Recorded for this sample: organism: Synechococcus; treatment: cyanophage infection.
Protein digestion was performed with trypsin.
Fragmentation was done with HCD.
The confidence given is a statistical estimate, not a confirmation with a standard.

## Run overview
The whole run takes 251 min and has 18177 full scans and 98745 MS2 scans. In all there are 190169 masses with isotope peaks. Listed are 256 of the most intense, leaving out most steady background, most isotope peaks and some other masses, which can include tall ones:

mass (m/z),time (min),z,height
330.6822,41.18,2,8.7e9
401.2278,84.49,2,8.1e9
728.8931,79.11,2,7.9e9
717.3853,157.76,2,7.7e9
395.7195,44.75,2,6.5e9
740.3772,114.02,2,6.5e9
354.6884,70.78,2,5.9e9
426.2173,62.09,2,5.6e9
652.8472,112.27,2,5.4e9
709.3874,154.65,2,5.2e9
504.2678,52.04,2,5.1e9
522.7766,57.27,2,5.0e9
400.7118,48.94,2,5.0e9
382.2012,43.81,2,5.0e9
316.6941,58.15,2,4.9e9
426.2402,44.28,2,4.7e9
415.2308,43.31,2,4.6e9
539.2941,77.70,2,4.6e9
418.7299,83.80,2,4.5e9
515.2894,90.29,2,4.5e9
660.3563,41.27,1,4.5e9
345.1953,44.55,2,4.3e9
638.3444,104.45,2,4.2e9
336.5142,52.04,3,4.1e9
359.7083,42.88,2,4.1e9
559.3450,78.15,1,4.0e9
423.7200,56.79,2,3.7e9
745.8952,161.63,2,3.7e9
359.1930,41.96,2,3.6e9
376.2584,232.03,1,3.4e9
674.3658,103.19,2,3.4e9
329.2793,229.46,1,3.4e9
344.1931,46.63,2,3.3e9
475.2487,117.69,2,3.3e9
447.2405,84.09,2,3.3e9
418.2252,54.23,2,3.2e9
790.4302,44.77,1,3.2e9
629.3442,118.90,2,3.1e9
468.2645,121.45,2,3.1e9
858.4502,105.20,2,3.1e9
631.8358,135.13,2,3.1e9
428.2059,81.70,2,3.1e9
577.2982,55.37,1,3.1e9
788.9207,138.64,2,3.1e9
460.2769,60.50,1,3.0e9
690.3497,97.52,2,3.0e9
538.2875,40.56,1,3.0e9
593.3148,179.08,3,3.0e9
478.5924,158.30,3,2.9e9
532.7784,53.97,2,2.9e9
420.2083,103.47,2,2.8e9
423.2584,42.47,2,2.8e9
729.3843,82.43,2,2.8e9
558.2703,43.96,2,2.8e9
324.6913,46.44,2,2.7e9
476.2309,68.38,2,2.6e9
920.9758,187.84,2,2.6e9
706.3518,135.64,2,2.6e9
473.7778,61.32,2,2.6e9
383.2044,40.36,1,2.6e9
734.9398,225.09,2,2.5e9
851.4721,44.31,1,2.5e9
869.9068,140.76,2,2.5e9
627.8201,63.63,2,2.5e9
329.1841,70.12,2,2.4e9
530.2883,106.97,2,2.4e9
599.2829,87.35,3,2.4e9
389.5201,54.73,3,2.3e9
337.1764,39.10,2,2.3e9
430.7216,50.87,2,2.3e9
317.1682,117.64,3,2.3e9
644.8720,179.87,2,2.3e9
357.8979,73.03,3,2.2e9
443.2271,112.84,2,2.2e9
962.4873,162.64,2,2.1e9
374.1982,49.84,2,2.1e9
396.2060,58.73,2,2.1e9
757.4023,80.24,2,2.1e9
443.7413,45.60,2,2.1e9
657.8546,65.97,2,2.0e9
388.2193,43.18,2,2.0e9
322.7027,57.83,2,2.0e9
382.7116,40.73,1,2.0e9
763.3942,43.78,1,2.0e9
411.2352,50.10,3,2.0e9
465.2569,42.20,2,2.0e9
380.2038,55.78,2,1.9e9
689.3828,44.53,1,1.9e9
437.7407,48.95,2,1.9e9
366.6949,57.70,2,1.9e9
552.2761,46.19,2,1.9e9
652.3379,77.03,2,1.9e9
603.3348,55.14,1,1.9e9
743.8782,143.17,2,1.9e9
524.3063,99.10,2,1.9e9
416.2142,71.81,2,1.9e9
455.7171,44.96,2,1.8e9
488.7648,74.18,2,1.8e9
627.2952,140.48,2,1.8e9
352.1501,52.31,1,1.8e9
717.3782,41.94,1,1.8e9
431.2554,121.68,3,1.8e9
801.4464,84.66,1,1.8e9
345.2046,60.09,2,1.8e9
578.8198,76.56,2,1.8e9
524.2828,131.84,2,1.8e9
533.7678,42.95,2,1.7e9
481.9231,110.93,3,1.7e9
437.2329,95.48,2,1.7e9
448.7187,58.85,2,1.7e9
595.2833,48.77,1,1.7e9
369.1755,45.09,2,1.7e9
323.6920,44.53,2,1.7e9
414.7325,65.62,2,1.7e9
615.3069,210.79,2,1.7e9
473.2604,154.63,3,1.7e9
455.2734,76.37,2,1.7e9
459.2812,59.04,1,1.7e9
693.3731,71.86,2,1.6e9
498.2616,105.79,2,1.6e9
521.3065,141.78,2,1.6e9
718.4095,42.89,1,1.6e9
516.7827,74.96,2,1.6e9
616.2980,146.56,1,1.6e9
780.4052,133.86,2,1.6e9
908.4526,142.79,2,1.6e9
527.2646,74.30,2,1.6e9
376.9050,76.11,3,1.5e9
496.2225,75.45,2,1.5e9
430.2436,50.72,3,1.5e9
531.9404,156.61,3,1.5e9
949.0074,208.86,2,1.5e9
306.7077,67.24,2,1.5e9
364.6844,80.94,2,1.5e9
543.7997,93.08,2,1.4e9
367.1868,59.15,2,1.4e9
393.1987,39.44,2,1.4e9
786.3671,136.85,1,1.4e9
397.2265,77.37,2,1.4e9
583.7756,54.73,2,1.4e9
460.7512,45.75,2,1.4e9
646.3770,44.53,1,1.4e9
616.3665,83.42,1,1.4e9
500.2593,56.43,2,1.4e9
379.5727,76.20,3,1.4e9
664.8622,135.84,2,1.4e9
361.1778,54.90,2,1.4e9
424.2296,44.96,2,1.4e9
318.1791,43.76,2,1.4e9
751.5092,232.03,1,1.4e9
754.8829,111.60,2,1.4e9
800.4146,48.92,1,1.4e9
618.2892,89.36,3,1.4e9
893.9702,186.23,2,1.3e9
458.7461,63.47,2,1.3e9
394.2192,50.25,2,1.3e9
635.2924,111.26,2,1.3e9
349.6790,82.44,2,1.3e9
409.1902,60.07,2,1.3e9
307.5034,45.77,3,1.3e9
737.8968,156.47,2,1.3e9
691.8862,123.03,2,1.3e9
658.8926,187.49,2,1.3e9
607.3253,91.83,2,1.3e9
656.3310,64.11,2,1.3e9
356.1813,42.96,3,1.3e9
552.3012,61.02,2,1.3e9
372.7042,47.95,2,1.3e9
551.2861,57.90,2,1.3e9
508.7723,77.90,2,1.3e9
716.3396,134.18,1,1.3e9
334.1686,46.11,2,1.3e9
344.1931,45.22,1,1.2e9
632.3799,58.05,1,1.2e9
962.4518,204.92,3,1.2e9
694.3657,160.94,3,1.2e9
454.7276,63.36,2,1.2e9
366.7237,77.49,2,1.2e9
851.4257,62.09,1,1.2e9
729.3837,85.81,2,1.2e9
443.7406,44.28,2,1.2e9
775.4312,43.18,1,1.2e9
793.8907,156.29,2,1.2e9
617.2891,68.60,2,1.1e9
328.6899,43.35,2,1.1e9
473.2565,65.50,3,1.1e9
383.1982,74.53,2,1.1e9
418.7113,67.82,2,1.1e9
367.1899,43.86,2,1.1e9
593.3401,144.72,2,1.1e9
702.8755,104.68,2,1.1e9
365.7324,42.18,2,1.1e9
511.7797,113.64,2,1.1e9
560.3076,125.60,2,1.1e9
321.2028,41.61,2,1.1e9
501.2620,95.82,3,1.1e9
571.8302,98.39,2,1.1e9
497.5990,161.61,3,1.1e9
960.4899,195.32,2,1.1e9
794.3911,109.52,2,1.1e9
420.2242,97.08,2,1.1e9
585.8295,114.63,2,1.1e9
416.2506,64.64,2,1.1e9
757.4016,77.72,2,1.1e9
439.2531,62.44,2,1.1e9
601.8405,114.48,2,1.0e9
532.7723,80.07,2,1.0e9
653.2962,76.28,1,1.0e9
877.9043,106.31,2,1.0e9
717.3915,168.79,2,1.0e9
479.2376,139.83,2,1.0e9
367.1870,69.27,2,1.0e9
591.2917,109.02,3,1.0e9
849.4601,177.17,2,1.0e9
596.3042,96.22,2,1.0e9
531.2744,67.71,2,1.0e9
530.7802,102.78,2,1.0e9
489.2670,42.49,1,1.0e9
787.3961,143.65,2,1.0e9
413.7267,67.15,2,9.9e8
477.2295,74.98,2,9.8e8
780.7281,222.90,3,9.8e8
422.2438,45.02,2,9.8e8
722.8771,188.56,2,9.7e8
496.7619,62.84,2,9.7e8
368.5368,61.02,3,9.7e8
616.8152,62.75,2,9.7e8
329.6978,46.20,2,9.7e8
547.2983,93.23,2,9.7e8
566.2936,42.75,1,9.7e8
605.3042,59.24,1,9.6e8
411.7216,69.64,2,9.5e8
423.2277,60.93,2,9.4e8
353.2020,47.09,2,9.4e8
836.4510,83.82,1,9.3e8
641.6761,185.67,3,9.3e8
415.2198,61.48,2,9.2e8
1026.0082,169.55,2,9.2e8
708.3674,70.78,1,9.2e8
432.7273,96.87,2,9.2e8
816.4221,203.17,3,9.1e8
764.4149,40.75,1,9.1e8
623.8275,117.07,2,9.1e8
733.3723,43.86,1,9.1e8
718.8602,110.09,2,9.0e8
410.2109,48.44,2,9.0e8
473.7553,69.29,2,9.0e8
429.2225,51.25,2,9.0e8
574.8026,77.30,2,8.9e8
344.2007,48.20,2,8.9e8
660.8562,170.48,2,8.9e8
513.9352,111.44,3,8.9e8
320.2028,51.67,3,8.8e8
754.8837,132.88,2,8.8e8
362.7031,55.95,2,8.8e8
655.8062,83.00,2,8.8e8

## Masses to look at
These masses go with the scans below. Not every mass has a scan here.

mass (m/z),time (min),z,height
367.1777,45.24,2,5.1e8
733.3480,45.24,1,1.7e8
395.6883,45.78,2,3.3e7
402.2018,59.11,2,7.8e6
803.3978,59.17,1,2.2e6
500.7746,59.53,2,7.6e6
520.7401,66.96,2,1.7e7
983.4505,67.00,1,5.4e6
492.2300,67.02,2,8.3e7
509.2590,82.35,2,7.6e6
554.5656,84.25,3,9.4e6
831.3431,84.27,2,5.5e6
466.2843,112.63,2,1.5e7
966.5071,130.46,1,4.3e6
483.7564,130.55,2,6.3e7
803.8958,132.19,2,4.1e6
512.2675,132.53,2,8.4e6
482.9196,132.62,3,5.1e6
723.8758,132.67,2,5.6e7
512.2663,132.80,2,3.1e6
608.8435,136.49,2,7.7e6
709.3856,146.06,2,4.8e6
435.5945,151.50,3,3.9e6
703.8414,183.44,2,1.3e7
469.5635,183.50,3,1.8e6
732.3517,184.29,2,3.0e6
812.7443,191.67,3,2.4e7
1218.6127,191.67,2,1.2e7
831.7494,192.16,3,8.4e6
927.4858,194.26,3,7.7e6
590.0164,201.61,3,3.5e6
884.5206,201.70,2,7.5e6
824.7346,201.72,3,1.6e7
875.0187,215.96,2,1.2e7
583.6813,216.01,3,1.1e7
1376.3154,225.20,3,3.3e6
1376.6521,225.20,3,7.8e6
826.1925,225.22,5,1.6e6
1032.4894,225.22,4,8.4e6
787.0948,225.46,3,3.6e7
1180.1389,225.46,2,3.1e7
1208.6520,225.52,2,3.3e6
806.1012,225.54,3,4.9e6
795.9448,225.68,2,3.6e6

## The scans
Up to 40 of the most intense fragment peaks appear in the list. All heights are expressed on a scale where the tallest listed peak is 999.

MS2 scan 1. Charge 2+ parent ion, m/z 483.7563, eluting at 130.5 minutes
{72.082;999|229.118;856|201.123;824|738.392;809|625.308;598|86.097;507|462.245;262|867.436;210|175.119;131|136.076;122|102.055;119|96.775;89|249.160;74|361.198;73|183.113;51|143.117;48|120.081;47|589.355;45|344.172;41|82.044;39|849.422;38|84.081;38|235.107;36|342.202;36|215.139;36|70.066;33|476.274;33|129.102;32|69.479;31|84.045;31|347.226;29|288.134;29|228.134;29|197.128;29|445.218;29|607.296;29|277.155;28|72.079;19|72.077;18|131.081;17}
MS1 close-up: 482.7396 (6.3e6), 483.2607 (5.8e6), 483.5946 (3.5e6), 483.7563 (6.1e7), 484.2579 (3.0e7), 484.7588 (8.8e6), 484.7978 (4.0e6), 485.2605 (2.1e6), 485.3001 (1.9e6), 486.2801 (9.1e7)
Fragment annotation: y1 at 175.119; y2 at 361.198; y3 at 462.245; y4 at 625.308; y5 at 738.392; y6 at 867.436; b2 at 229.118; b3 at 342.202; y2-NH3 at 344.172; y3-NH3 at 445.218; y4-H2O at 607.296; y6-H2O at 849.422; a2 at 201.123; internal-IY-CO at 249.160; internal-IY at 277.155; internal-TW at 288.134; Imm-V at 72.082; Imm-E-H2O at 84.045; Imm-L/I at 86.097; Imm-E at 102.055; Imm-Y at 136.076
Interpretation: VEIYTWR, very high, 99%

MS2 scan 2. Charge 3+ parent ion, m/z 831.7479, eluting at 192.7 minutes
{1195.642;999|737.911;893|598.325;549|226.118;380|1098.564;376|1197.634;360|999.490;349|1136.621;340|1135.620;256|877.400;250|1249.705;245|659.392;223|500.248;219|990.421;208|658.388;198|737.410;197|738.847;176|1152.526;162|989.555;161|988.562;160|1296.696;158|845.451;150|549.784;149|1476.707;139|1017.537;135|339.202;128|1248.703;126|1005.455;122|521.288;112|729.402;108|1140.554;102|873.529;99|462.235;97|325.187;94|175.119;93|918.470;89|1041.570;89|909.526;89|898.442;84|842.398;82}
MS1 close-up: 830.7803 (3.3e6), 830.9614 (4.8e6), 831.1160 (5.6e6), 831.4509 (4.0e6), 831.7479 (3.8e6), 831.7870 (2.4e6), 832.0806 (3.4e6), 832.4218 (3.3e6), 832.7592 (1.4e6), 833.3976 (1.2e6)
Fragment annotation: y1 at 175.119; y8 at 877.400; y9 at 1005.455; y10 at 1152.526; y13 at 1476.707; b4 at 462.235; b8 at 918.470; b9 at 1017.537
Interpretation: [+57.0215]-GSLFLSQQVPQVFQSEDSGNIR, very low, 30%

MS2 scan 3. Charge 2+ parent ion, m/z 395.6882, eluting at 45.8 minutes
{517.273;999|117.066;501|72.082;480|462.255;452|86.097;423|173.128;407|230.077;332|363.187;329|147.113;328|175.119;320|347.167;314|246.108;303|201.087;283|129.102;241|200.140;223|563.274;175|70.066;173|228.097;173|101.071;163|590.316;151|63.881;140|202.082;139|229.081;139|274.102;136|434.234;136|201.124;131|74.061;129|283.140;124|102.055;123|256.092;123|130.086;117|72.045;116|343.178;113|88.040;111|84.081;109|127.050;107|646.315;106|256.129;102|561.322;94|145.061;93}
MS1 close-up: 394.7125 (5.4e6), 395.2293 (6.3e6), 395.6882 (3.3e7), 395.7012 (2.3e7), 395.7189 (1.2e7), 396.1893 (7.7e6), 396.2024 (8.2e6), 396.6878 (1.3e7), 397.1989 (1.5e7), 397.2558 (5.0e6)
Fragment annotation: y1 at 175.119; y3 at 347.167; y5 at 517.273; y6 at 646.315; b1 at 145.061; b2 at 274.102; b2-H2O at 256.092; a1 at 117.066; a2 at 246.108; Imm-L/I at 86.097; Imm-D at 88.040; Imm-E at 102.055
Interpretation: [+57.0215]-SEGLGDR, moderate, 80%

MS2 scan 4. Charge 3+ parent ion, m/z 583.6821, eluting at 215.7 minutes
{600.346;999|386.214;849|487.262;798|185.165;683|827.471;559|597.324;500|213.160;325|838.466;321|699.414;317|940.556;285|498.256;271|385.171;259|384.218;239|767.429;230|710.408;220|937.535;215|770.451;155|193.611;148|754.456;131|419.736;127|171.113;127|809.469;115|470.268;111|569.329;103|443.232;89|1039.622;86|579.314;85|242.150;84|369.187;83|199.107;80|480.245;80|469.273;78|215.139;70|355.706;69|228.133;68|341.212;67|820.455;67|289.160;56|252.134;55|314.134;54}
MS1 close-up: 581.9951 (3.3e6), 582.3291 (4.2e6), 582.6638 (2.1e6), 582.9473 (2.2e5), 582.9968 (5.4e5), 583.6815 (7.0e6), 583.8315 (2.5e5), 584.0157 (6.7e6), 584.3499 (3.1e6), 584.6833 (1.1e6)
Fragment annotation: y3 at 289.160; y4 at 386.214; y4++ at 193.611; y5 at 487.262; y6 at 600.346; y7 at 699.414; y8 at 770.451; y9 at 827.471; y10 at 940.556; y11 at 1039.622; b2 at 213.160; b6 at 597.324; b7 at 710.408; b8 at 809.469; y4-NH3 at 369.187; b6-H2O at 579.314; a2 at 185.165; a6 at 569.329; internal-IG at 171.113; internal-PT at 199.107; internal-LT at 215.139; internal-GAV at 228.133; internal-IGA at 242.150; internal-PTAD at 385.171; internal-PTADL at 498.256
Interpretation: LVPTADLVIGAVLTPGGR, very high, 99%

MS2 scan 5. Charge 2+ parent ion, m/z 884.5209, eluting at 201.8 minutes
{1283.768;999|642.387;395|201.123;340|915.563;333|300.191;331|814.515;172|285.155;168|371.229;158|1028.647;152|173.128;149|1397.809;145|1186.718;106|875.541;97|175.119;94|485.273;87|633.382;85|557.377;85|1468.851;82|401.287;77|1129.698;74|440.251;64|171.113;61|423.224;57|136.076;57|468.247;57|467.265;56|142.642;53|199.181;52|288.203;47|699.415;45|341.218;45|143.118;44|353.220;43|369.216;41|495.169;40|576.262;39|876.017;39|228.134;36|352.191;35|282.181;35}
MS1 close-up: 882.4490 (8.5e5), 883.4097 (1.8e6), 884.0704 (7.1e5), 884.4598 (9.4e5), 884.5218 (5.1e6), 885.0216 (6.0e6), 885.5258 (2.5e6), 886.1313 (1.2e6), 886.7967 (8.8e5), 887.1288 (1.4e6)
Fragment annotation: y1 at 175.119; y2 at 288.203; y3 at 401.287; y5 at 557.377; y8 at 814.515; y9 at 915.563; y10 at 1028.647; y11 at 1129.698; y12 at 1186.718; y13 at 1283.768; y13++ at 642.387; y14 at 1397.809; y14++ at 699.415; y15 at 1468.851; b2 at 201.123; b3 at 300.191; b4 at 371.229; b5 at 485.273; y13-H2O++ at 633.382; b3-H2O at 282.181; b4-H2O at 353.220; b5-H2O at 467.265; b5-NH3 at 468.247; a2 at 173.128; internal-VA-CO at 143.118; internal-VA at 171.113; internal-VAN at 285.155; internal-PGTI at 369.216
Interpretation: SIVANPGTITGSIGVILR, very high, 99%

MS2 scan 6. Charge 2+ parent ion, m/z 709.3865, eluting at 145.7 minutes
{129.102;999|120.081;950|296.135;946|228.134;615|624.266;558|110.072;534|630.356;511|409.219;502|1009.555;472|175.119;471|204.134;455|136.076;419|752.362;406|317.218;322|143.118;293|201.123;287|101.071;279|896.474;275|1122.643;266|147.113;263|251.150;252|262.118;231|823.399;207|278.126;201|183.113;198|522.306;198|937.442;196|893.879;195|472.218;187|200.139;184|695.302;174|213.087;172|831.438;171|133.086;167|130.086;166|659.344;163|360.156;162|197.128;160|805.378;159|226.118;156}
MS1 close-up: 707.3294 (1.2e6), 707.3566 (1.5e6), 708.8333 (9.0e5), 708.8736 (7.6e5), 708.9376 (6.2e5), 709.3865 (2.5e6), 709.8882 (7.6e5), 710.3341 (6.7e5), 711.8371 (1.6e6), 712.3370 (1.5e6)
Fragment annotation: y1 at 147.113; y2 at 204.134; y3 at 317.218; y8 at 896.474; y9 at 1009.555; y10 at 1122.643; y11++ at 630.356; b3 at 296.135; b4 at 409.219; b5 at 522.306; y1-H2O at 129.102; y1-NH3 at 130.086; b3-H2O at 278.126; internal-SI-H2O at 183.113; internal-SI at 201.123; internal-HL at 251.150; Imm-H at 110.072; Imm-Y at 136.076
Interpretation: SAHLLTYDSILGK, very high, 99%

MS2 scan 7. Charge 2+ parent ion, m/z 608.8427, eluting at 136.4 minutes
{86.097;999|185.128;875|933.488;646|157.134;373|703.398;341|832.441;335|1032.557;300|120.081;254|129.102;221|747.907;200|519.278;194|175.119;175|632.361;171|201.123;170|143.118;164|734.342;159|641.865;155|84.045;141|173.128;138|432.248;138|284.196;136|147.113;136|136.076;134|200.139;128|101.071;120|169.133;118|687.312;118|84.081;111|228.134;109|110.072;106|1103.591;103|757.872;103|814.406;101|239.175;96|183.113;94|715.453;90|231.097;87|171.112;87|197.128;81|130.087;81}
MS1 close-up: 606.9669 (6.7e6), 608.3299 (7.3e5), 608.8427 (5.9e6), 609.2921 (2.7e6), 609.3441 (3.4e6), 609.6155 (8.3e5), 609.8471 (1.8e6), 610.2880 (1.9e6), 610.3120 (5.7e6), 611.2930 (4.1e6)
Fragment annotation: y1 at 147.113; y4 at 432.248; y5 at 519.278; y6 at 632.361; y7 at 703.398; y8 at 832.441; y9 at 933.488; y10 at 1032.557; y11 at 1103.591; b2 at 185.128; b3 at 284.196; y1-H2O at 129.102; y1-NH3 at 130.087; a2 at 157.134; internal-AV-CO at 143.118; internal-AV at 171.112; internal-VT-CO at 173.128; internal-VT-H2O at 183.113; internal-VT at 201.123; internal-TE at 231.097; Imm-E-H2O at 84.045; Imm-K-NH3 at 84.081; Imm-L/I at 86.097
Interpretation: LAVTEALSGVEK, very high, 99%

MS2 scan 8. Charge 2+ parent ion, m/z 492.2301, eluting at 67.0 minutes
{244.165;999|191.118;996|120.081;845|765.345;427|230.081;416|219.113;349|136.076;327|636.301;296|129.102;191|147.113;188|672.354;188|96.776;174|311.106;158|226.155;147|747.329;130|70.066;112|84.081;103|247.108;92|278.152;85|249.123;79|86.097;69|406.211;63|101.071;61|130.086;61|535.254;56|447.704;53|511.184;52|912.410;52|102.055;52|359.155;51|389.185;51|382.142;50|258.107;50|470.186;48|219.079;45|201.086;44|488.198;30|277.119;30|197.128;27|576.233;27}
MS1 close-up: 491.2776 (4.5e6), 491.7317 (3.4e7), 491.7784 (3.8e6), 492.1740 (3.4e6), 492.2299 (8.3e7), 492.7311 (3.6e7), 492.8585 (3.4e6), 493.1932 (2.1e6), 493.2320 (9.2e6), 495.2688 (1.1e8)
Fragment annotation: y1 at 147.113; y2 at 278.152; y3 at 406.211; y4 at 535.254; y5 at 636.301; y6 at 765.345; y7 at 912.410; b2 at 219.113; y1-H2O at 129.102; y1-NH3 at 130.086; y3-NH3 at 389.185; y6-H2O at 747.329; y7-H2O++ at 447.704; a2 at 191.118; internal-FE-CO at 249.123; internal-EQ at 258.107; internal-FE at 277.119; internal-TEQ at 359.155; internal-ETEQ at 488.198; Imm-K-NH3 at 84.081; Imm-Q at 101.071; Imm-E at 102.055; Imm-F at 120.081
Interpretation: AFETEQMK, very high, 99%

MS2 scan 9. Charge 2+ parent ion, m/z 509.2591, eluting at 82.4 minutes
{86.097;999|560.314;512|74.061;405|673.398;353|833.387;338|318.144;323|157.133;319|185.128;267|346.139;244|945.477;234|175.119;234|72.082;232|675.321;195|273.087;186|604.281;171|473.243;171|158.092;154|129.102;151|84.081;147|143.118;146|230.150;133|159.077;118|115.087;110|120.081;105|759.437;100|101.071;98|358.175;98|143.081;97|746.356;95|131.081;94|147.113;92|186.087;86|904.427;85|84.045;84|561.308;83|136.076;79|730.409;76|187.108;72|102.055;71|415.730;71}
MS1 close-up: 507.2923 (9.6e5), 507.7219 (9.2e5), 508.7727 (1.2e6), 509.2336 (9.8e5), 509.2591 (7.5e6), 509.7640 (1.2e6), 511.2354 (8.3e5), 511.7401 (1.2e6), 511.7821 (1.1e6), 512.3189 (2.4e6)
Fragment annotation: y1 at 175.119; y4 at 604.281; y5 at 675.321; y6 at 746.356; y7 at 833.387; y8 at 904.427; b2 at 185.128; y1-NH3 at 158.092; a2 at 157.133; Imm-E-H2O at 84.045; Imm-L/I at 86.097; Imm-E at 102.055
Interpretation: LASAAWNER, very high, 99%

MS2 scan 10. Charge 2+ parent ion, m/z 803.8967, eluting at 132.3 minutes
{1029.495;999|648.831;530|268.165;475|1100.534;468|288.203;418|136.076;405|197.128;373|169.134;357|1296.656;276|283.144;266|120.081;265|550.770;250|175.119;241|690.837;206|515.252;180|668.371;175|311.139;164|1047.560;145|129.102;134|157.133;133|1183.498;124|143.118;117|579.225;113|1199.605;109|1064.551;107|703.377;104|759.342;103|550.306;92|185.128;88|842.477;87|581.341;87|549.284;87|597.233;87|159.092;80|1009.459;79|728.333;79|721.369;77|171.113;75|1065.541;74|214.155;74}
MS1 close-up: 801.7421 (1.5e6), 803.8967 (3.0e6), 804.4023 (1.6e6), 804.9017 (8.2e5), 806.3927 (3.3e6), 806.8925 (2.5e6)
Fragment annotation: y1 at 175.119; y2 at 288.203; y6 at 703.377; y9 at 1029.495; y9++ at 515.252; y10 at 1100.534; y10++ at 550.770; y11 at 1199.605; y12 at 1296.656; y12++ at 648.831; b2 at 311.139; a2 at 283.144; internal-VA-CO at 143.118; internal-PV-CO at 169.134; internal-VA at 171.113; internal-PV at 197.128; internal-PVA at 268.165; Imm-F at 120.081; Imm-Y at 136.076
Interpretation: YFPVAPNDTAQDIR, very high, 99%

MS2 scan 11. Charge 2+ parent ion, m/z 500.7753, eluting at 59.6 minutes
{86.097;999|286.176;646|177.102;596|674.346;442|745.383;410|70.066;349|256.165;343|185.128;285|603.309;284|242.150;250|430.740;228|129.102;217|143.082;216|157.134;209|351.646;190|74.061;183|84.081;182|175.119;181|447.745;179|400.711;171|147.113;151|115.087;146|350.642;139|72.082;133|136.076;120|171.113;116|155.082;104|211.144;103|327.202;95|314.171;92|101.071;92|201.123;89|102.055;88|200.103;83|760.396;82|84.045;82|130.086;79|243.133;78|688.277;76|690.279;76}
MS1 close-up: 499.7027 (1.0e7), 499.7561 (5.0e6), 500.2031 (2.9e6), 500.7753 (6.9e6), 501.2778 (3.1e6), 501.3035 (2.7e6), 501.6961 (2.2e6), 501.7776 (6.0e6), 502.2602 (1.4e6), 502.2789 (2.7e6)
Fragment annotation: y1 at 175.119; y5 at 603.309; y6 at 674.346; y7 at 745.383; b2 at 143.082; b3 at 256.165; b4 at 327.202; a2 at 115.087; internal-AL-CO at 157.134; internal-AL at 185.128; Imm-P at 70.066; Imm-T at 74.061; Imm-E-H2O at 84.045; Imm-L/I at 86.097; Imm-E at 102.055
Interpretation: AALAATTPER, very high, 98%

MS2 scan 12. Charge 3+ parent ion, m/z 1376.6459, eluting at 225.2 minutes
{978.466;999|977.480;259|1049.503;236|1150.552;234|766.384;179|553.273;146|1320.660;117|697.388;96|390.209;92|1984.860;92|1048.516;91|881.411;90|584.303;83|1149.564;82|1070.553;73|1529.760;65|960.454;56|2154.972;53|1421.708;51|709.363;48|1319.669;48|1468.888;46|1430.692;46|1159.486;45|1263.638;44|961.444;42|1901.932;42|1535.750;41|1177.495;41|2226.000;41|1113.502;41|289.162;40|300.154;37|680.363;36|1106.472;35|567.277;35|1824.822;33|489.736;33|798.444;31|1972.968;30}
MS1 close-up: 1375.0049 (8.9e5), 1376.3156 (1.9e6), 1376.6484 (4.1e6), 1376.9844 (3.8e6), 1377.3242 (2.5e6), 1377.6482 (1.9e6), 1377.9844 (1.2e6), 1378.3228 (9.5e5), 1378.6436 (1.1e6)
Fragment annotation: y2 at 289.162; y3 at 390.209; y4 at 553.273; y6 at 709.363; y7 at 766.384; y8 at 881.411; y9 at 978.466; y9++ at 489.736; y10 at 1049.503; y11 at 1150.552; y12 at 1263.638; y13 at 1320.660; y14 at 1421.708; y15 at 1535.750; y17 at 1824.822; y18 at 1984.860; y20 at 2154.972; y21 at 2226.000; y21++ at 1113.502; b3 at 300.154; b6 at 584.303; b7 at 697.388; b8 at 798.444; b11 at 1070.553; b14 at 1430.692; b15 at 1529.760; b19 at 1901.932; b20 at 1972.968; y9-H2O at 960.454; y9-NH3 at 961.444; b6-NH3 at 567.277; b7-NH3 at 680.363
Interpretation: LDAVNAITSNASC[+57.0215]IVSDAVAGIC[+57.0215]C[+57.0215]ENTGLTAPN[+0.9840]GGVYTNR at M+1, high, 90%

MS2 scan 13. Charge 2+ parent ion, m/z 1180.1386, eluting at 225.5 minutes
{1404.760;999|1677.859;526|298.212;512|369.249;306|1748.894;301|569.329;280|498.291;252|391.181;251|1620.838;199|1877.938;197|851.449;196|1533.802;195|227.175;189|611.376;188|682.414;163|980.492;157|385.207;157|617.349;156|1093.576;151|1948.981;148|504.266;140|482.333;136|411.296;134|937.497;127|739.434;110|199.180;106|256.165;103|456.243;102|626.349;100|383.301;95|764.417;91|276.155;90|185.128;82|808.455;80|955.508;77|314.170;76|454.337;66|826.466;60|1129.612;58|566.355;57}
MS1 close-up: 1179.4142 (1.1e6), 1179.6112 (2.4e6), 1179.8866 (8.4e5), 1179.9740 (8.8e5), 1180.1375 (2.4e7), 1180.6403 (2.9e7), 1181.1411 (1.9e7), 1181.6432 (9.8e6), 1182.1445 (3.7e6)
Fragment annotation: y2 at 276.155; y3 at 391.181; y4 at 504.266; y5 at 617.349; y6 at 764.417; y7 at 851.449; y8 at 980.492; y9 at 1093.576; y12 at 1404.760; y13 at 1533.802; y14 at 1620.838; y15 at 1677.859; y16 at 1748.894; y17 at 1877.938; y18 at 1948.981; b2 at 227.175; b3 at 298.212; b4 at 411.296; b5 at 482.333; b6 at 611.376; b7 at 682.414; b8 at 739.434; b9 at 826.466; b10 at 955.508; b9-H2O at 808.455; b10-H2O at 937.497; a2 at 199.180; a4 at 383.301; a5 at 454.337; internal-IA at 185.128; internal-ALA at 256.165; internal-LAE at 314.170; internal-IALA at 369.249; internal-ALAE at 385.207
Interpretation: LIALAEAGSEPTLLESFLIDEK, very high, 99%

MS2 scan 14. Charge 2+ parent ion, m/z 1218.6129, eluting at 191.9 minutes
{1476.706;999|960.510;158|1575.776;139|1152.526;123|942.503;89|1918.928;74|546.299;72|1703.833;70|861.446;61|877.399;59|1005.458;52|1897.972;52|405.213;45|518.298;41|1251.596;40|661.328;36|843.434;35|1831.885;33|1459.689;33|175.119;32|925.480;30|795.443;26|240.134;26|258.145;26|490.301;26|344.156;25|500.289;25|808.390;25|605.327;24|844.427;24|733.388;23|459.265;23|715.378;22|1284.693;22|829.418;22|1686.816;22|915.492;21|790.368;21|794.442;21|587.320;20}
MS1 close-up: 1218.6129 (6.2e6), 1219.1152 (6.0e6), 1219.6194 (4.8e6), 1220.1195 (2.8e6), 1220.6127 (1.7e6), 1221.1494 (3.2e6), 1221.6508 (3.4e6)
Fragment annotation: y1 at 175.119; y4 at 459.265; y5 at 546.299; y6 at 661.328; y7 at 790.368; y8 at 877.399; y9 at 1005.458; y10 at 1152.526; y11 at 1251.596; y13 at 1476.706; y14 at 1575.776; y15 at 1703.833; y16 at 1831.885; y17 at 1918.928; b3 at 258.145; b4 at 405.213; b5 at 518.298; b6 at 605.327; b7 at 733.388; b8 at 861.446; b9 at 960.510; b12 at 1284.693; y13-NH3 at 1459.689; y15-NH3 at 1686.816; b3-H2O at 240.134; b5-H2O at 500.289; b6-H2O at 587.320; b7-H2O at 715.378; b8-H2O at 843.434; b8-NH3 at 844.427; b9-H2O at 942.503; a5 at 490.301; internal-SQQ at 344.156
Interpretation: GSLFLSQQVPQVFQSEDSGNIR, very high, 99%

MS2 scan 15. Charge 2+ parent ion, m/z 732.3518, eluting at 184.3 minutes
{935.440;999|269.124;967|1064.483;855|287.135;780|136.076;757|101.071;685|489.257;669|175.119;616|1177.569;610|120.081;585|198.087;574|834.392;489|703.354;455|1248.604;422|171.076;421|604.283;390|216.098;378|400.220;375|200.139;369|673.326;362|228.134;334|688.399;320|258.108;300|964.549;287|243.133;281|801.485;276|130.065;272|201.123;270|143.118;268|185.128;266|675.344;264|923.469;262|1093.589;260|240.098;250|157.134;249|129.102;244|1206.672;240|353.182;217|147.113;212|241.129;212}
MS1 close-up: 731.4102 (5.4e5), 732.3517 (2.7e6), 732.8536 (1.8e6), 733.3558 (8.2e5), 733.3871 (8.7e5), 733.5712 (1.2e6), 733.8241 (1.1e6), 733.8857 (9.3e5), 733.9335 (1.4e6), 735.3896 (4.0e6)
Fragment annotation: y1 at 175.119; y4 at 489.257; y5 at 604.283; y6 at 703.354; y7 at 834.392; y8 at 935.440; y9 at 1064.483; y10 at 1177.569; y11 at 1248.604; b2 at 216.098; b3 at 287.135; b4 at 400.220; b2-H2O at 198.087; b3-H2O at 269.124; a1 at 101.071; internal-AL-CO at 157.134; internal-AL at 185.128; internal-LE at 243.133
Interpretation: [+57.0215]-ASALETMVDGAWR, moderate, 70%

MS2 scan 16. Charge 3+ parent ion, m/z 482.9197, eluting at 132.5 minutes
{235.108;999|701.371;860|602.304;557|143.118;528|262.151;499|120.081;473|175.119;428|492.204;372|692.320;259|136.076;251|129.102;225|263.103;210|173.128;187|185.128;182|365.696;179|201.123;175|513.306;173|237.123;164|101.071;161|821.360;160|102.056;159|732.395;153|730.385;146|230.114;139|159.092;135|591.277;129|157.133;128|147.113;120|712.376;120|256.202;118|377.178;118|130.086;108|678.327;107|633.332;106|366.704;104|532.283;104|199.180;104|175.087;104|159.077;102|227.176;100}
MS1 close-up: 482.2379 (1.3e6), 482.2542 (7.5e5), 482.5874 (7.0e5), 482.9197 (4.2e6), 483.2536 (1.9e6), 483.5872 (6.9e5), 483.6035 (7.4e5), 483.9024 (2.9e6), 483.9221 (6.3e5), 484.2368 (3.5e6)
Fragment annotation: y1 at 175.119; y2 at 262.151; y3 at 377.178; y4 at 492.204; y5 at 591.277; y6 at 692.320; y7 at 821.360; b2 at 185.128; b5 at 513.306; a2 at 157.133; Imm-Q at 101.071; Imm-E at 102.056
Interpretation: LATQVLETVDDSR, very high, 99%

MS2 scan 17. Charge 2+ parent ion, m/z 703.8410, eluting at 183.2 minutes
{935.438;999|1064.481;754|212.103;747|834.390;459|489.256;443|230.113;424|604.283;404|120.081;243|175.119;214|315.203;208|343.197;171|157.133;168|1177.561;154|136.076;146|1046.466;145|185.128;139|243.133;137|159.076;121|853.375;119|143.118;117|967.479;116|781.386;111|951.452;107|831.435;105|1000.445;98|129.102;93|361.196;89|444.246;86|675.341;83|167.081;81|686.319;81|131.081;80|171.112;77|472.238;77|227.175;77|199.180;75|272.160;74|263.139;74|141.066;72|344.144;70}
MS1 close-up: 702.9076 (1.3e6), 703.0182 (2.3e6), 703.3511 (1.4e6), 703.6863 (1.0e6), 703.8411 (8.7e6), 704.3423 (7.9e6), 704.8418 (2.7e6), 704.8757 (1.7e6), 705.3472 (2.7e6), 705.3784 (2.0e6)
Fragment annotation: y1 at 175.119; y2 at 361.196; y4 at 489.256; y5 at 604.283; y7 at 834.390; y8 at 935.438; y9 at 1064.481; y10 at 1177.561; b2 at 159.076; b3 at 230.113; b4 at 343.197; b5 at 472.238; b2-H2O at 141.066; b3-H2O at 212.103; b7-H2O at 686.319; a2 at 131.081; a4 at 315.203; a5 at 444.246; internal-AL-CO at 157.133; internal-AL at 185.128; internal-LE at 243.133; internal-SAL at 272.160
Interpretation: ASALETMVDGAWR, very high, 99%

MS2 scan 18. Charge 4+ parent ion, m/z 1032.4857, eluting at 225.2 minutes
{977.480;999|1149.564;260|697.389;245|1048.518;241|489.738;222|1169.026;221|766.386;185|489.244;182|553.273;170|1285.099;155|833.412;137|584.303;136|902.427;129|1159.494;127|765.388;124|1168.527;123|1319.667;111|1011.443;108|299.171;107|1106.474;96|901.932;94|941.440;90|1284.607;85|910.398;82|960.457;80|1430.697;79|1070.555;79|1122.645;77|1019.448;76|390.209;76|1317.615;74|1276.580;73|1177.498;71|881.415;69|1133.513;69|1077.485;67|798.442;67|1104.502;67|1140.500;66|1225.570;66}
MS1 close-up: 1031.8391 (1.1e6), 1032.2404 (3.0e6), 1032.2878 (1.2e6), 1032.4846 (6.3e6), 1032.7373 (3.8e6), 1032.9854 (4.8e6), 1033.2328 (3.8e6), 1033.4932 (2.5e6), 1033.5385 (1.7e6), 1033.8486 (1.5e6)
Fragment annotation: y3 at 390.209; y4 at 553.273; y7 at 766.386; y9 at 977.480; y9++ at 489.244; y10 at 1048.518; y11 at 1149.564; y13 at 1319.667; y20++ at 1077.485; b6 at 584.303; b7 at 697.389; b8 at 798.442; b11 at 1070.555; b13 at 1317.615; b14 at 1430.697; y9-NH3 at 960.457; y21-NH3++ at 1104.502; internal-NAI at 299.171
Interpretation: LDAVNAITSNASC[+57.0215]IVSDAVAGIC[+57.0215]C[+57.0215]ENTGLTAPNGGVYTNR at M+1, moderate, 80% / LDAVNAITSNASC[+57.0215]IVSDAVAGIC[+57.0215]C[+57.0215]EN[+0.9840]TGLTAPNGGVYTNR, very low, 10%
Either deamidation, or the instrument picked a heavier isotope.

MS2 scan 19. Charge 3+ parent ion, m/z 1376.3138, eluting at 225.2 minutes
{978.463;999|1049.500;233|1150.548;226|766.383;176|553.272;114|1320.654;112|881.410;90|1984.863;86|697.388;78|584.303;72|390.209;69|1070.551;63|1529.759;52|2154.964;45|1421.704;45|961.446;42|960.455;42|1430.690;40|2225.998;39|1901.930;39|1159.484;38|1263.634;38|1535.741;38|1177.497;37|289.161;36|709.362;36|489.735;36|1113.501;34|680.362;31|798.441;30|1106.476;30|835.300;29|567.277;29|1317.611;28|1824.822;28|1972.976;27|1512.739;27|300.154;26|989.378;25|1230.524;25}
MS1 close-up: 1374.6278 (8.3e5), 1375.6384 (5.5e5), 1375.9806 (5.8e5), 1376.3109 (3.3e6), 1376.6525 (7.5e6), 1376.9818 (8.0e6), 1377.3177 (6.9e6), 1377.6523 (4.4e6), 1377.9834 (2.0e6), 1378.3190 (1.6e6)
Fragment annotation: y2 at 289.161; y3 at 390.209; y4 at 553.272; y6 at 709.362; y7 at 766.383; y8 at 881.410; y9 at 978.463; y9++ at 489.735; y10 at 1049.500; y11 at 1150.548; y12 at 1263.634; y13 at 1320.654; y14 at 1421.704; y15 at 1535.741; y17 at 1824.822; y18 at 1984.863; y20 at 2154.964; y21 at 2225.998; y21++ at 1113.501; b3 at 300.154; b6 at 584.303; b7 at 697.388; b8 at 798.441; b11 at 1070.551; b13 at 1317.611; b14 at 1430.690; b15 at 1529.759; b19 at 1901.930; b20 at 1972.976; y9-H2O at 960.455; y9-NH3 at 961.446; b6-NH3 at 567.277; b7-NH3 at 680.362; b15-NH3 at 1512.739
Interpretation: LDAVNAITSNASC[+57.0215]IVSDAVAGIC[+57.0215]C[+57.0215]ENTGLTAPN[+0.9840]GGVYTNR, very high, 99%

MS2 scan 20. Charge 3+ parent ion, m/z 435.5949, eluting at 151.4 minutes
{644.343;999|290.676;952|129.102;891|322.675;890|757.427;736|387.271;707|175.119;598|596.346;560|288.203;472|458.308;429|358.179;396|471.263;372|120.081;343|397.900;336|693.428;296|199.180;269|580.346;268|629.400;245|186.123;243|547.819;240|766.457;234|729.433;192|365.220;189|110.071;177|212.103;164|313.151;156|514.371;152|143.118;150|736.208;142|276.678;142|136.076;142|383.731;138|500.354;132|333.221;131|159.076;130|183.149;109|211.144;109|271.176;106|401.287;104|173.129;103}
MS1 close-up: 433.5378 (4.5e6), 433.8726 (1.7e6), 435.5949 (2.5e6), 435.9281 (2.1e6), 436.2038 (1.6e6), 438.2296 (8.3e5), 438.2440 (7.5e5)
Fragment annotation: y1 at 175.119; y2 at 288.203; y3 at 401.287; y4 at 514.371; y5 at 629.400; y6 at 766.457; y6++ at 383.731; y9++ at 547.819; y10++ at 596.346; y10+++ at 397.900; b2 at 211.144; y2-NH3 at 271.176; a2 at 183.149; internal-PNT at 313.151; Imm-H at 110.071
Interpretation: IPNTLHDLILR, very high, 99%

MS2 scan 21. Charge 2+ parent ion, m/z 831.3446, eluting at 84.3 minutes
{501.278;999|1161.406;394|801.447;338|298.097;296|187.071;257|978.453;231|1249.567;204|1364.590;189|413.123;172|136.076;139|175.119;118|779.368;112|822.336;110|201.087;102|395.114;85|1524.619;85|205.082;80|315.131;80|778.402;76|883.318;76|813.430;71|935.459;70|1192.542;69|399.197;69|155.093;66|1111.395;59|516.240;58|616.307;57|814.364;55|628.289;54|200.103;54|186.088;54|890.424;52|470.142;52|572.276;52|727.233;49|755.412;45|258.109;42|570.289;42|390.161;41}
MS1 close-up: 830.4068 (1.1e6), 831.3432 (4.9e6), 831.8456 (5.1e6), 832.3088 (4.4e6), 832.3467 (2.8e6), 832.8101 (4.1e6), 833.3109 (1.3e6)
Fragment annotation: y1 at 175.119; y5 at 501.278; y6 at 616.307; y7 at 779.368; y9 at 935.459; y11 at 1192.542; y12 at 1249.567; y13 at 1364.590; y14 at 1524.619; b2 at 298.097; b3 at 413.123; b4 at 470.142; b6 at 727.233; b8 at 883.318; b10 at 1161.406; b3-H2O at 395.114; p-H2O++ at 822.336; Imm-Y at 136.076
Interpretation: HC[+57.0215]DGPC[+57.0215]GVYDPASAR, very high, 99%

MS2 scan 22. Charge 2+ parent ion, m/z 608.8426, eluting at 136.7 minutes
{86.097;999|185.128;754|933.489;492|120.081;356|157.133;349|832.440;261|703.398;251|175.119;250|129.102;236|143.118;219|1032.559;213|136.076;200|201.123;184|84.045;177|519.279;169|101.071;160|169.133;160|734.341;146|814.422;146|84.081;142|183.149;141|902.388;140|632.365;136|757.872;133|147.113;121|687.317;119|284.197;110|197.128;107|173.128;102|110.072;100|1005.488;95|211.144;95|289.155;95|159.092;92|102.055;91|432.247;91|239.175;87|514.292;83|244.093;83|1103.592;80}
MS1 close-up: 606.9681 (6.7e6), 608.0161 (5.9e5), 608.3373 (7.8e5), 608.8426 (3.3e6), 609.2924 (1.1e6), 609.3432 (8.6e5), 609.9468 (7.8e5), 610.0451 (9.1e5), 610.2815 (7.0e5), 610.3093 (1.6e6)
The same precursor as scan 7 and at about the same time. The peaks in common include scan 7's y4, y5, y6, y7, y8, y9, y10 and y11.
Fragment annotation: y1 at 147.113; y4 at 432.247; y5 at 519.279; y6 at 632.365; y7 at 703.398; y8 at 832.440; y9 at 933.489; y10 at 1032.559; y11 at 1103.592; b2 at 185.128; b3 at 284.197; b5 at 514.292; y1-H2O at 129.102; y8-H2O at 814.422; a2 at 157.133; internal-VT-CO at 173.128; internal-VT at 201.123; Imm-E-H2O at 84.045; Imm-K-NH3 at 84.081; Imm-L/I at 86.097; Imm-E at 102.055
Interpretation: LAVTEALSGVEK, very high, 99%

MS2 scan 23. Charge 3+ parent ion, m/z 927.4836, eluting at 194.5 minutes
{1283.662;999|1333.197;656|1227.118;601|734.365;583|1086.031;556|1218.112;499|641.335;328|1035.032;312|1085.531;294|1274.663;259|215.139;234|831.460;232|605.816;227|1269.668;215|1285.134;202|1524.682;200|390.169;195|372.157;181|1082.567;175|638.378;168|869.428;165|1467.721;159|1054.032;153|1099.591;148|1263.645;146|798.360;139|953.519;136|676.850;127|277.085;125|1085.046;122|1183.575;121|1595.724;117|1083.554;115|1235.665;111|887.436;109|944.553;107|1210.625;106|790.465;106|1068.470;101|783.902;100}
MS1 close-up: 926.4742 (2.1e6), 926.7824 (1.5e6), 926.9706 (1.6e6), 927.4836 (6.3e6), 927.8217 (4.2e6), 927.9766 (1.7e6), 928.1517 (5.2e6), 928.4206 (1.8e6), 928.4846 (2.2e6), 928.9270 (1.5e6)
Fragment annotation: y2 at 215.139; b7 at 790.465; b8 at 953.519; b9 at 1082.567; b10 at 1210.625; b10++ at 605.816; b11++ at 641.335; b12++ at 676.850; b13 at 1467.721; b13++ at 734.365; b14++ at 783.902; b18++ at 1035.032; b19++ at 1083.554; b22++ at 1227.118; b23++ at 1283.662; b24++ at 1333.197; b11-H2O at 1263.645; b22-H2O++ at 1218.112; b23-H2O++ at 1274.663
Interpretation: LLQVAHQYEQAADVFAQRPEASLVP, very high, 99%

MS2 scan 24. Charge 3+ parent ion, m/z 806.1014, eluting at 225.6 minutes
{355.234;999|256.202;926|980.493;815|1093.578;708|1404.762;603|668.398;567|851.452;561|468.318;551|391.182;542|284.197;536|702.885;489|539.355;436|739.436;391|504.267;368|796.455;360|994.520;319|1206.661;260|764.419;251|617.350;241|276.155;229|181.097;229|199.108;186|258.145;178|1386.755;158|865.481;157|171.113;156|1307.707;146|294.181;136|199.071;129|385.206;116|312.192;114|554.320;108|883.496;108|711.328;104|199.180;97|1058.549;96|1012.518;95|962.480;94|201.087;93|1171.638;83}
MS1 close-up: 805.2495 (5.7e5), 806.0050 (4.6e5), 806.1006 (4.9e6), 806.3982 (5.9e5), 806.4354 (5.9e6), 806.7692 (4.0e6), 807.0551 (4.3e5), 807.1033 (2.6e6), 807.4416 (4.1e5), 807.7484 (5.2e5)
Against scan 13, this peptide measures about 57.02 Da heavier. Recurring here: that scan's y3, y4, y5, y6, y7, y8, y9 and y12. Shifted by that mass: scan 13's b2 to 284.197, b3 to 355.234, b4 to 468.318, b5 to 539.355, b6 to 668.398.
Fragment annotation: y2 at 276.155; y3 at 391.182; y4 at 504.267; y5 at 617.350; y6 at 764.419; y7 at 851.452; y8 at 980.493; y9 at 1093.578; y10 at 1206.661; y11 at 1307.707; y12 at 1404.762; y12++ at 702.885; b1 at 171.113; b2 at 284.197; b3 at 355.234; b4 at 468.318; b5 at 539.355; b6 at 668.398; b7 at 739.436; b8 at 796.455; b9 at 883.496; y2-H2O at 258.145; y8-H2O at 962.480; y12-H2O at 1386.755; b9-H2O at 865.481; b10-H2O at 994.520; a2 at 256.202; internal-PT-H2O at 181.097; internal-PT at 199.108; internal-AE at 201.087; internal-PTL-H2O at 294.181; internal-PTL at 312.192; internal-ALAE at 385.206; internal-PTLLE at 554.320
Interpretation: [+57.0215]-LIALAEAGSEPTLLESFLIDEK, high, 90%

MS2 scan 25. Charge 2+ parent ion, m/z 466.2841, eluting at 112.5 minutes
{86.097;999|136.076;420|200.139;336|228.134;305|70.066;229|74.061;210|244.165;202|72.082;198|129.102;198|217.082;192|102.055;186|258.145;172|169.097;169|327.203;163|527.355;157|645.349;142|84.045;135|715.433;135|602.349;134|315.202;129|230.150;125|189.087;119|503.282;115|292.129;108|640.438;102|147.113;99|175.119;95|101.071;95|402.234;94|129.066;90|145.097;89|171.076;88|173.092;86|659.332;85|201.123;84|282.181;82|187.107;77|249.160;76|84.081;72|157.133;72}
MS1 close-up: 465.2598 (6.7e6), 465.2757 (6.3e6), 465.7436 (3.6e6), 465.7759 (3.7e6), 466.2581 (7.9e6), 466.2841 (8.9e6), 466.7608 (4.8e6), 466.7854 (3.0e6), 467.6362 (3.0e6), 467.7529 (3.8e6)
Fragment annotation: y1 at 147.113; y2 at 244.165; y3 at 315.202; y5 at 527.355; y6 at 640.438; b2 at 129.066; b3 at 292.129; y1-H2O at 129.102; a2 at 101.071; internal-AP at 169.097; Imm-P at 70.066; Imm-V at 72.082; Imm-K-NH3 at 84.081; Imm-L/I at 86.097; Imm-Y at 136.076
Interpretation: AGYILVAPK, very high, 99%

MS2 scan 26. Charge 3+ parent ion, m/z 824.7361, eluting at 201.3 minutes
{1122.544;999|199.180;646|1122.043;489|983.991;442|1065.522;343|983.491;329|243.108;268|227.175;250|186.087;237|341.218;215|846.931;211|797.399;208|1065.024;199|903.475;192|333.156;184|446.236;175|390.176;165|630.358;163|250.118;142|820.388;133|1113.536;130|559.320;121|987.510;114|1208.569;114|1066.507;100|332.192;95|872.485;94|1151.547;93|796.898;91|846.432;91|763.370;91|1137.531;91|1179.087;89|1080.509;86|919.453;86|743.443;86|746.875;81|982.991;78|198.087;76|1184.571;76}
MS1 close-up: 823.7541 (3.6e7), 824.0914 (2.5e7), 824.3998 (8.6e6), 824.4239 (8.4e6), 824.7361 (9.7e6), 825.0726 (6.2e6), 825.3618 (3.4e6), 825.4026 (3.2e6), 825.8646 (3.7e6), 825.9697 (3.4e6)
Fragment annotation: no ion series assigned
Interpretation: not identified

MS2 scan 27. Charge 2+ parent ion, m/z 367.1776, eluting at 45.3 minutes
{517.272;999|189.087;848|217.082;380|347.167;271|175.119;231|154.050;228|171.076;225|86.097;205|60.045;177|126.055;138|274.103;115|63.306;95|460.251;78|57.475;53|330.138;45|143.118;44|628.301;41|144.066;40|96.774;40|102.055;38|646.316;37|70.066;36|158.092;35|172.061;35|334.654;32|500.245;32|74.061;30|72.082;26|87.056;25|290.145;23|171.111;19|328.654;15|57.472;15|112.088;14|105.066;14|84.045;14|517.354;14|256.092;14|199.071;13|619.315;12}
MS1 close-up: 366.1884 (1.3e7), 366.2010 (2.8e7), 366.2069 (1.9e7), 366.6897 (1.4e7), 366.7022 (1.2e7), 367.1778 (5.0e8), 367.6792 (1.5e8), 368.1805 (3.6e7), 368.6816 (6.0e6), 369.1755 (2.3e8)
Fragment annotation: y1 at 175.119; y2 at 290.145; y3 at 347.167; y4 at 460.251; y5 at 517.272; y6 at 646.316; b2 at 217.082; b3 at 274.103; y1-NH3 at 158.092; y3-NH3 at 330.138; y5-NH3 at 500.245; y6-H2O at 628.301; b2-H2O at 199.071; b3-H2O at 256.092; a1 at 60.045; a2 at 189.087; internal-GL-CO at 143.118; internal-GL at 171.111; Imm-E-H2O at 84.045; Imm-L/I at 86.097; Imm-E at 102.055; Imm-R-NH3 at 112.088
Interpretation: SEGLGDR, very high, 99%

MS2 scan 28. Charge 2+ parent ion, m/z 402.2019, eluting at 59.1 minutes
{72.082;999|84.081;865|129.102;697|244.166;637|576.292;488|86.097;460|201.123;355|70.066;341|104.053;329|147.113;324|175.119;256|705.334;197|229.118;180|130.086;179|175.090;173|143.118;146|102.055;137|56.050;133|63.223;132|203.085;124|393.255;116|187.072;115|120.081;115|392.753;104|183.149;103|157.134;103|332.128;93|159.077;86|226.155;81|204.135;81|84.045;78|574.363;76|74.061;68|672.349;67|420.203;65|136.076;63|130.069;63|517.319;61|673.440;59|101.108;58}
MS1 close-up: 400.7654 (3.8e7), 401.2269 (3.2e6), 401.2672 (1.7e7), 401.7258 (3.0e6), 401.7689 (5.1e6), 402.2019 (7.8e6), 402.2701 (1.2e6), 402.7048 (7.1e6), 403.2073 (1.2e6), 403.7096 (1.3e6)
Fragment annotation: y1 at 147.113; y2 at 244.166; b2 at 203.085; b3 at 332.128; y1-H2O at 129.102; y1-NH3 at 130.086; y2-H2O at 226.155; a2 at 175.090; Imm-P at 70.066; Imm-E-H2O at 84.045; Imm-K-NH3 at 84.081; Imm-L/I at 86.097; Imm-K at 101.108; Imm-E at 102.055; Imm-M at 104.053
Interpretation: MAEIDPK, very high, 98%

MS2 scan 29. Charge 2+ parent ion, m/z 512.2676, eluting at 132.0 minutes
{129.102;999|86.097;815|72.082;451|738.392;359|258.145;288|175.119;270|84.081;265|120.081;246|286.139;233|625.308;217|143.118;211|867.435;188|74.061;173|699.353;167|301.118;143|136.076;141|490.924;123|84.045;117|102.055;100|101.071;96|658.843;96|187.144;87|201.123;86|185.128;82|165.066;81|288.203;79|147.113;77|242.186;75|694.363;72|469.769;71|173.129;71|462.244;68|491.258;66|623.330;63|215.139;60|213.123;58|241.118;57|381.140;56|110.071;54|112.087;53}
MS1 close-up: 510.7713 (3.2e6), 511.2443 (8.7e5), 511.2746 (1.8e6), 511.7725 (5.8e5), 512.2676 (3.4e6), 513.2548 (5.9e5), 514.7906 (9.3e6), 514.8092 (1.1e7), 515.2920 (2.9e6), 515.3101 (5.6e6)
Relative to scan 1, this peptide measures about 57.02 Da heavier. Shared peaks include that scan's y1, y3, y4, y5 and y6. Moved by the same mass: scan 1's b2 to 286.139.
Fragment annotation: y1 at 175.119; y3 at 462.244; y4 at 625.308; y5 at 738.392; y6 at 867.435; b2 at 286.139; a1 at 129.102; a2 at 258.145; Imm-V at 72.082; Imm-T at 74.061; Imm-E-H2O at 84.045; Imm-L/I at 86.097; Imm-E at 102.055; Imm-R-NH3 at 112.087; Imm-Y at 136.076
Interpretation: [+57.0215]-VEIYTWR, high, 85%

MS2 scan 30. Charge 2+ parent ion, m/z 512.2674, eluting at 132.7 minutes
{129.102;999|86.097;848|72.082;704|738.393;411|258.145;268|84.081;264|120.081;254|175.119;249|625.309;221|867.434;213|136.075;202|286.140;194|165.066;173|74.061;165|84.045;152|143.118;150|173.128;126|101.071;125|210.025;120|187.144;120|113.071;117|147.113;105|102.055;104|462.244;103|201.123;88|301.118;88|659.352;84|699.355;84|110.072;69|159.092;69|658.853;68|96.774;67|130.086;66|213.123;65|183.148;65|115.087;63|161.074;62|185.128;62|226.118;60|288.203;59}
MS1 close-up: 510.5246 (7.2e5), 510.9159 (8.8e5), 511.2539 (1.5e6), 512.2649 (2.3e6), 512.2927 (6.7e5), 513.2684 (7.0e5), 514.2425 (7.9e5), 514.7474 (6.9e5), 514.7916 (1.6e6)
Same precursor as scan 29. The peaks in common include that scan's b2, y1, y3, y4, y5 and y6.
Fragment annotation: y1 at 175.119; y3 at 462.244; y4 at 625.309; y5 at 738.393; y6 at 867.434; b2 at 286.140; a1 at 129.102; a2 at 258.145; Imm-V at 72.082; Imm-T at 74.061; Imm-E-H2O at 84.045; Imm-L/I at 86.097; Imm-E at 102.055; Imm-Y at 136.075; Imm-W at 159.092
Interpretation: [+57.0215]-VEIYTWR, high, 85%

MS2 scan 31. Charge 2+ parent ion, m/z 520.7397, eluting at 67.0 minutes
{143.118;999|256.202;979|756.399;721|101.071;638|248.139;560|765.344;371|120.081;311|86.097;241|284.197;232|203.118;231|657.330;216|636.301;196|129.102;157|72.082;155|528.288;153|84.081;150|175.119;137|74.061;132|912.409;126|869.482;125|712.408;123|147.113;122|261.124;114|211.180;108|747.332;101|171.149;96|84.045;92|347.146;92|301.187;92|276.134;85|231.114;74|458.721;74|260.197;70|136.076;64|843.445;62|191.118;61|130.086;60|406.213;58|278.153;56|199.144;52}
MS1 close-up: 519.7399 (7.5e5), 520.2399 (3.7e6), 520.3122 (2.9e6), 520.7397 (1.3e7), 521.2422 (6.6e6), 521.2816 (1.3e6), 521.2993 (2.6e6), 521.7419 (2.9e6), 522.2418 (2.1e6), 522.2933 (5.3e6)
Compared with scan 8, this peptide measures about 57.02 Da heavier. Recurring here: that scan's y1, y2, y3, y5, y6 and y7. Shifted by that mass: scan 8's b2 to 276.134.
Fragment annotation: y1 at 147.113; y2 at 278.153; y3 at 406.213; y5 at 636.301; y6 at 765.344; y7 at 912.409; b2 at 276.134; y1-H2O at 129.102; y1-NH3 at 130.086; y2-NH3 at 261.124; y6-H2O at 747.332; a1 at 101.071; a2 at 248.139; Imm-T at 74.061; Imm-E-H2O at 84.045; Imm-K-NH3 at 84.081; Imm-F at 120.081
Interpretation: [+57.0215]-AFETEQMK, high, 85%

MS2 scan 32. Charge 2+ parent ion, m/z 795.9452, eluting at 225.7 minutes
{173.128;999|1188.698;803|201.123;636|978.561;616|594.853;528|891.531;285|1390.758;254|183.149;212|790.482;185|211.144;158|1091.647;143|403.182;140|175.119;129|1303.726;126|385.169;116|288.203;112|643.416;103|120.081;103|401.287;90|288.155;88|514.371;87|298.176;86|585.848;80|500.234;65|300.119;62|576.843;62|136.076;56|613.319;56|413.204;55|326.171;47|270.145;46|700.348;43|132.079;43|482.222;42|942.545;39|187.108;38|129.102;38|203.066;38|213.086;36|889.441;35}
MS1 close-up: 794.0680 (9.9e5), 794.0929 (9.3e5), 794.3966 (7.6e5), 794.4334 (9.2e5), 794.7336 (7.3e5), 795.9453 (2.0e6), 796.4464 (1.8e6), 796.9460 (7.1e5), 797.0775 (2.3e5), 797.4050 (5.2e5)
Fragment annotation: y1 at 175.119; y2 at 288.203; y3 at 401.287; y4 at 514.371; y5 at 643.416; y6 at 790.482; y7 at 891.531; y8 at 978.561; y9 at 1091.647; y10 at 1188.698; y10++ at 594.853; y11 at 1303.726; y12 at 1390.758; b2 at 201.123; b3 at 288.155; b4 at 403.182; b5 at 500.234; b6 at 613.319; b7 at 700.348; y10-H2O++ at 585.848; b3-H2O at 270.145; b4-H2O at 385.169; b5-H2O at 482.222; a2 at 173.128; internal-PL-CO at 183.149; internal-SD at 203.066; internal-PL at 211.144; internal-DP at 213.086; internal-PLS at 298.176; internal-SDP at 300.119; internal-DPL at 326.171; internal-LSDP at 413.204; Imm-F at 120.081
Interpretation: SLSDPLSTFELILR, high, 90%

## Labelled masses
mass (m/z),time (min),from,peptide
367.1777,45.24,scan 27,SEGLGDR
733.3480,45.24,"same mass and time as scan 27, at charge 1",SEGLGDR
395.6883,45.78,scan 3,[+57.0215]-SEGLGDR (uncertain)
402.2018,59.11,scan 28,MAEIDPK
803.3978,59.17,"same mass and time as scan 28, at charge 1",MAEIDPK
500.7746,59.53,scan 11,AALAATTPER
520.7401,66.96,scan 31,[+57.0215]-AFETEQMK
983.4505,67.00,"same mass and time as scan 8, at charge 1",AFETEQMK
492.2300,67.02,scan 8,AFETEQMK
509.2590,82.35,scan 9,LASAAWNER
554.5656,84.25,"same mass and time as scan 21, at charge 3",HC[+57.0215]DGPC[+57.0215]GVYDPASAR
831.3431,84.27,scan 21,HC[+57.0215]DGPC[+57.0215]GVYDPASAR
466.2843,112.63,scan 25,AGYILVAPK
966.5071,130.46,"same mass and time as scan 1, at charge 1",VEIYTWR
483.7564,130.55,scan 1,VEIYTWR
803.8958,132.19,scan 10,YFPVAPNDTAQDIR
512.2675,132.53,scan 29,[+57.0215]-VEIYTWR
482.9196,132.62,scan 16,LATQVLETVDDSR
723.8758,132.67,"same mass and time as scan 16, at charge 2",LATQVLETVDDSR
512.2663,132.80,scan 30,[+57.0215]-VEIYTWR
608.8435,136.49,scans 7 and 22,LAVTEALSGVEK
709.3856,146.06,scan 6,SAHLLTYDSILGK
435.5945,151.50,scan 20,IPNTLHDLILR
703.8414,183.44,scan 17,ASALETMVDGAWR
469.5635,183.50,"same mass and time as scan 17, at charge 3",ASALETMVDGAWR
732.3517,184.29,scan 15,[+57.0215]-ASALETMVDGAWR (uncertain)
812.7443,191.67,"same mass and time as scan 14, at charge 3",GSLFLSQQVPQVFQSEDSGNIR
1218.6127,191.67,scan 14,GSLFLSQQVPQVFQSEDSGNIR
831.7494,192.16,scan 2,[+57.0215]-GSLFLSQQVPQVFQSEDSGNIR (only a guess)
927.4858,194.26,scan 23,LLQVAHQYEQAADVFAQRPEASLVP
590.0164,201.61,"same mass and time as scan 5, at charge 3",SIVANPGTITGSIGVILR
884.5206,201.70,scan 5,SIVANPGTITGSIGVILR
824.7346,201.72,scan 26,not assigned
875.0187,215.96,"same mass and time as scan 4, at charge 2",LVPTADLVIGAVLTPGGR
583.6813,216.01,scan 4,LVPTADLVIGAVLTPGGR
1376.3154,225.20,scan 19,LDAVNAITSNASC[+57.0215]IVSDAVAGIC[+57.0215]C[+57.0215]ENTGLTAPN[+0.9840]GGVYTNR
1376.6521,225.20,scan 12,LDAVNAITSNASC[+57.0215]IVSDAVAGIC[+57.0215]C[+57.0215]ENTGLTAPN[+0.9840]GGVYTNR at M+1
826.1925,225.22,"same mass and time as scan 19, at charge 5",LDAVNAITSNASC[+57.0215]IVSDAVAGIC[+57.0215]C[+57.0215]ENTGLTAPN[+0.9840]GGVYTNR
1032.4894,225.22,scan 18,LDAVNAITSNASC[+57.0215]IVSDAVAGIC[+57.0215]C[+57.0215]ENTGLTAPNGGVYTNR at M+1 (uncertain)
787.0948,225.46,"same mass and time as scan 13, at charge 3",LIALAEAGSEPTLLESFLIDEK
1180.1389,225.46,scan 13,LIALAEAGSEPTLLESFLIDEK
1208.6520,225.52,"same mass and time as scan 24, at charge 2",[+57.0215]-LIALAEAGSEPTLLESFLIDEK
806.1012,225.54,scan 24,[+57.0215]-LIALAEAGSEPTLLESFLIDEK
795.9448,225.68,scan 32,SLSDPLSTFELILR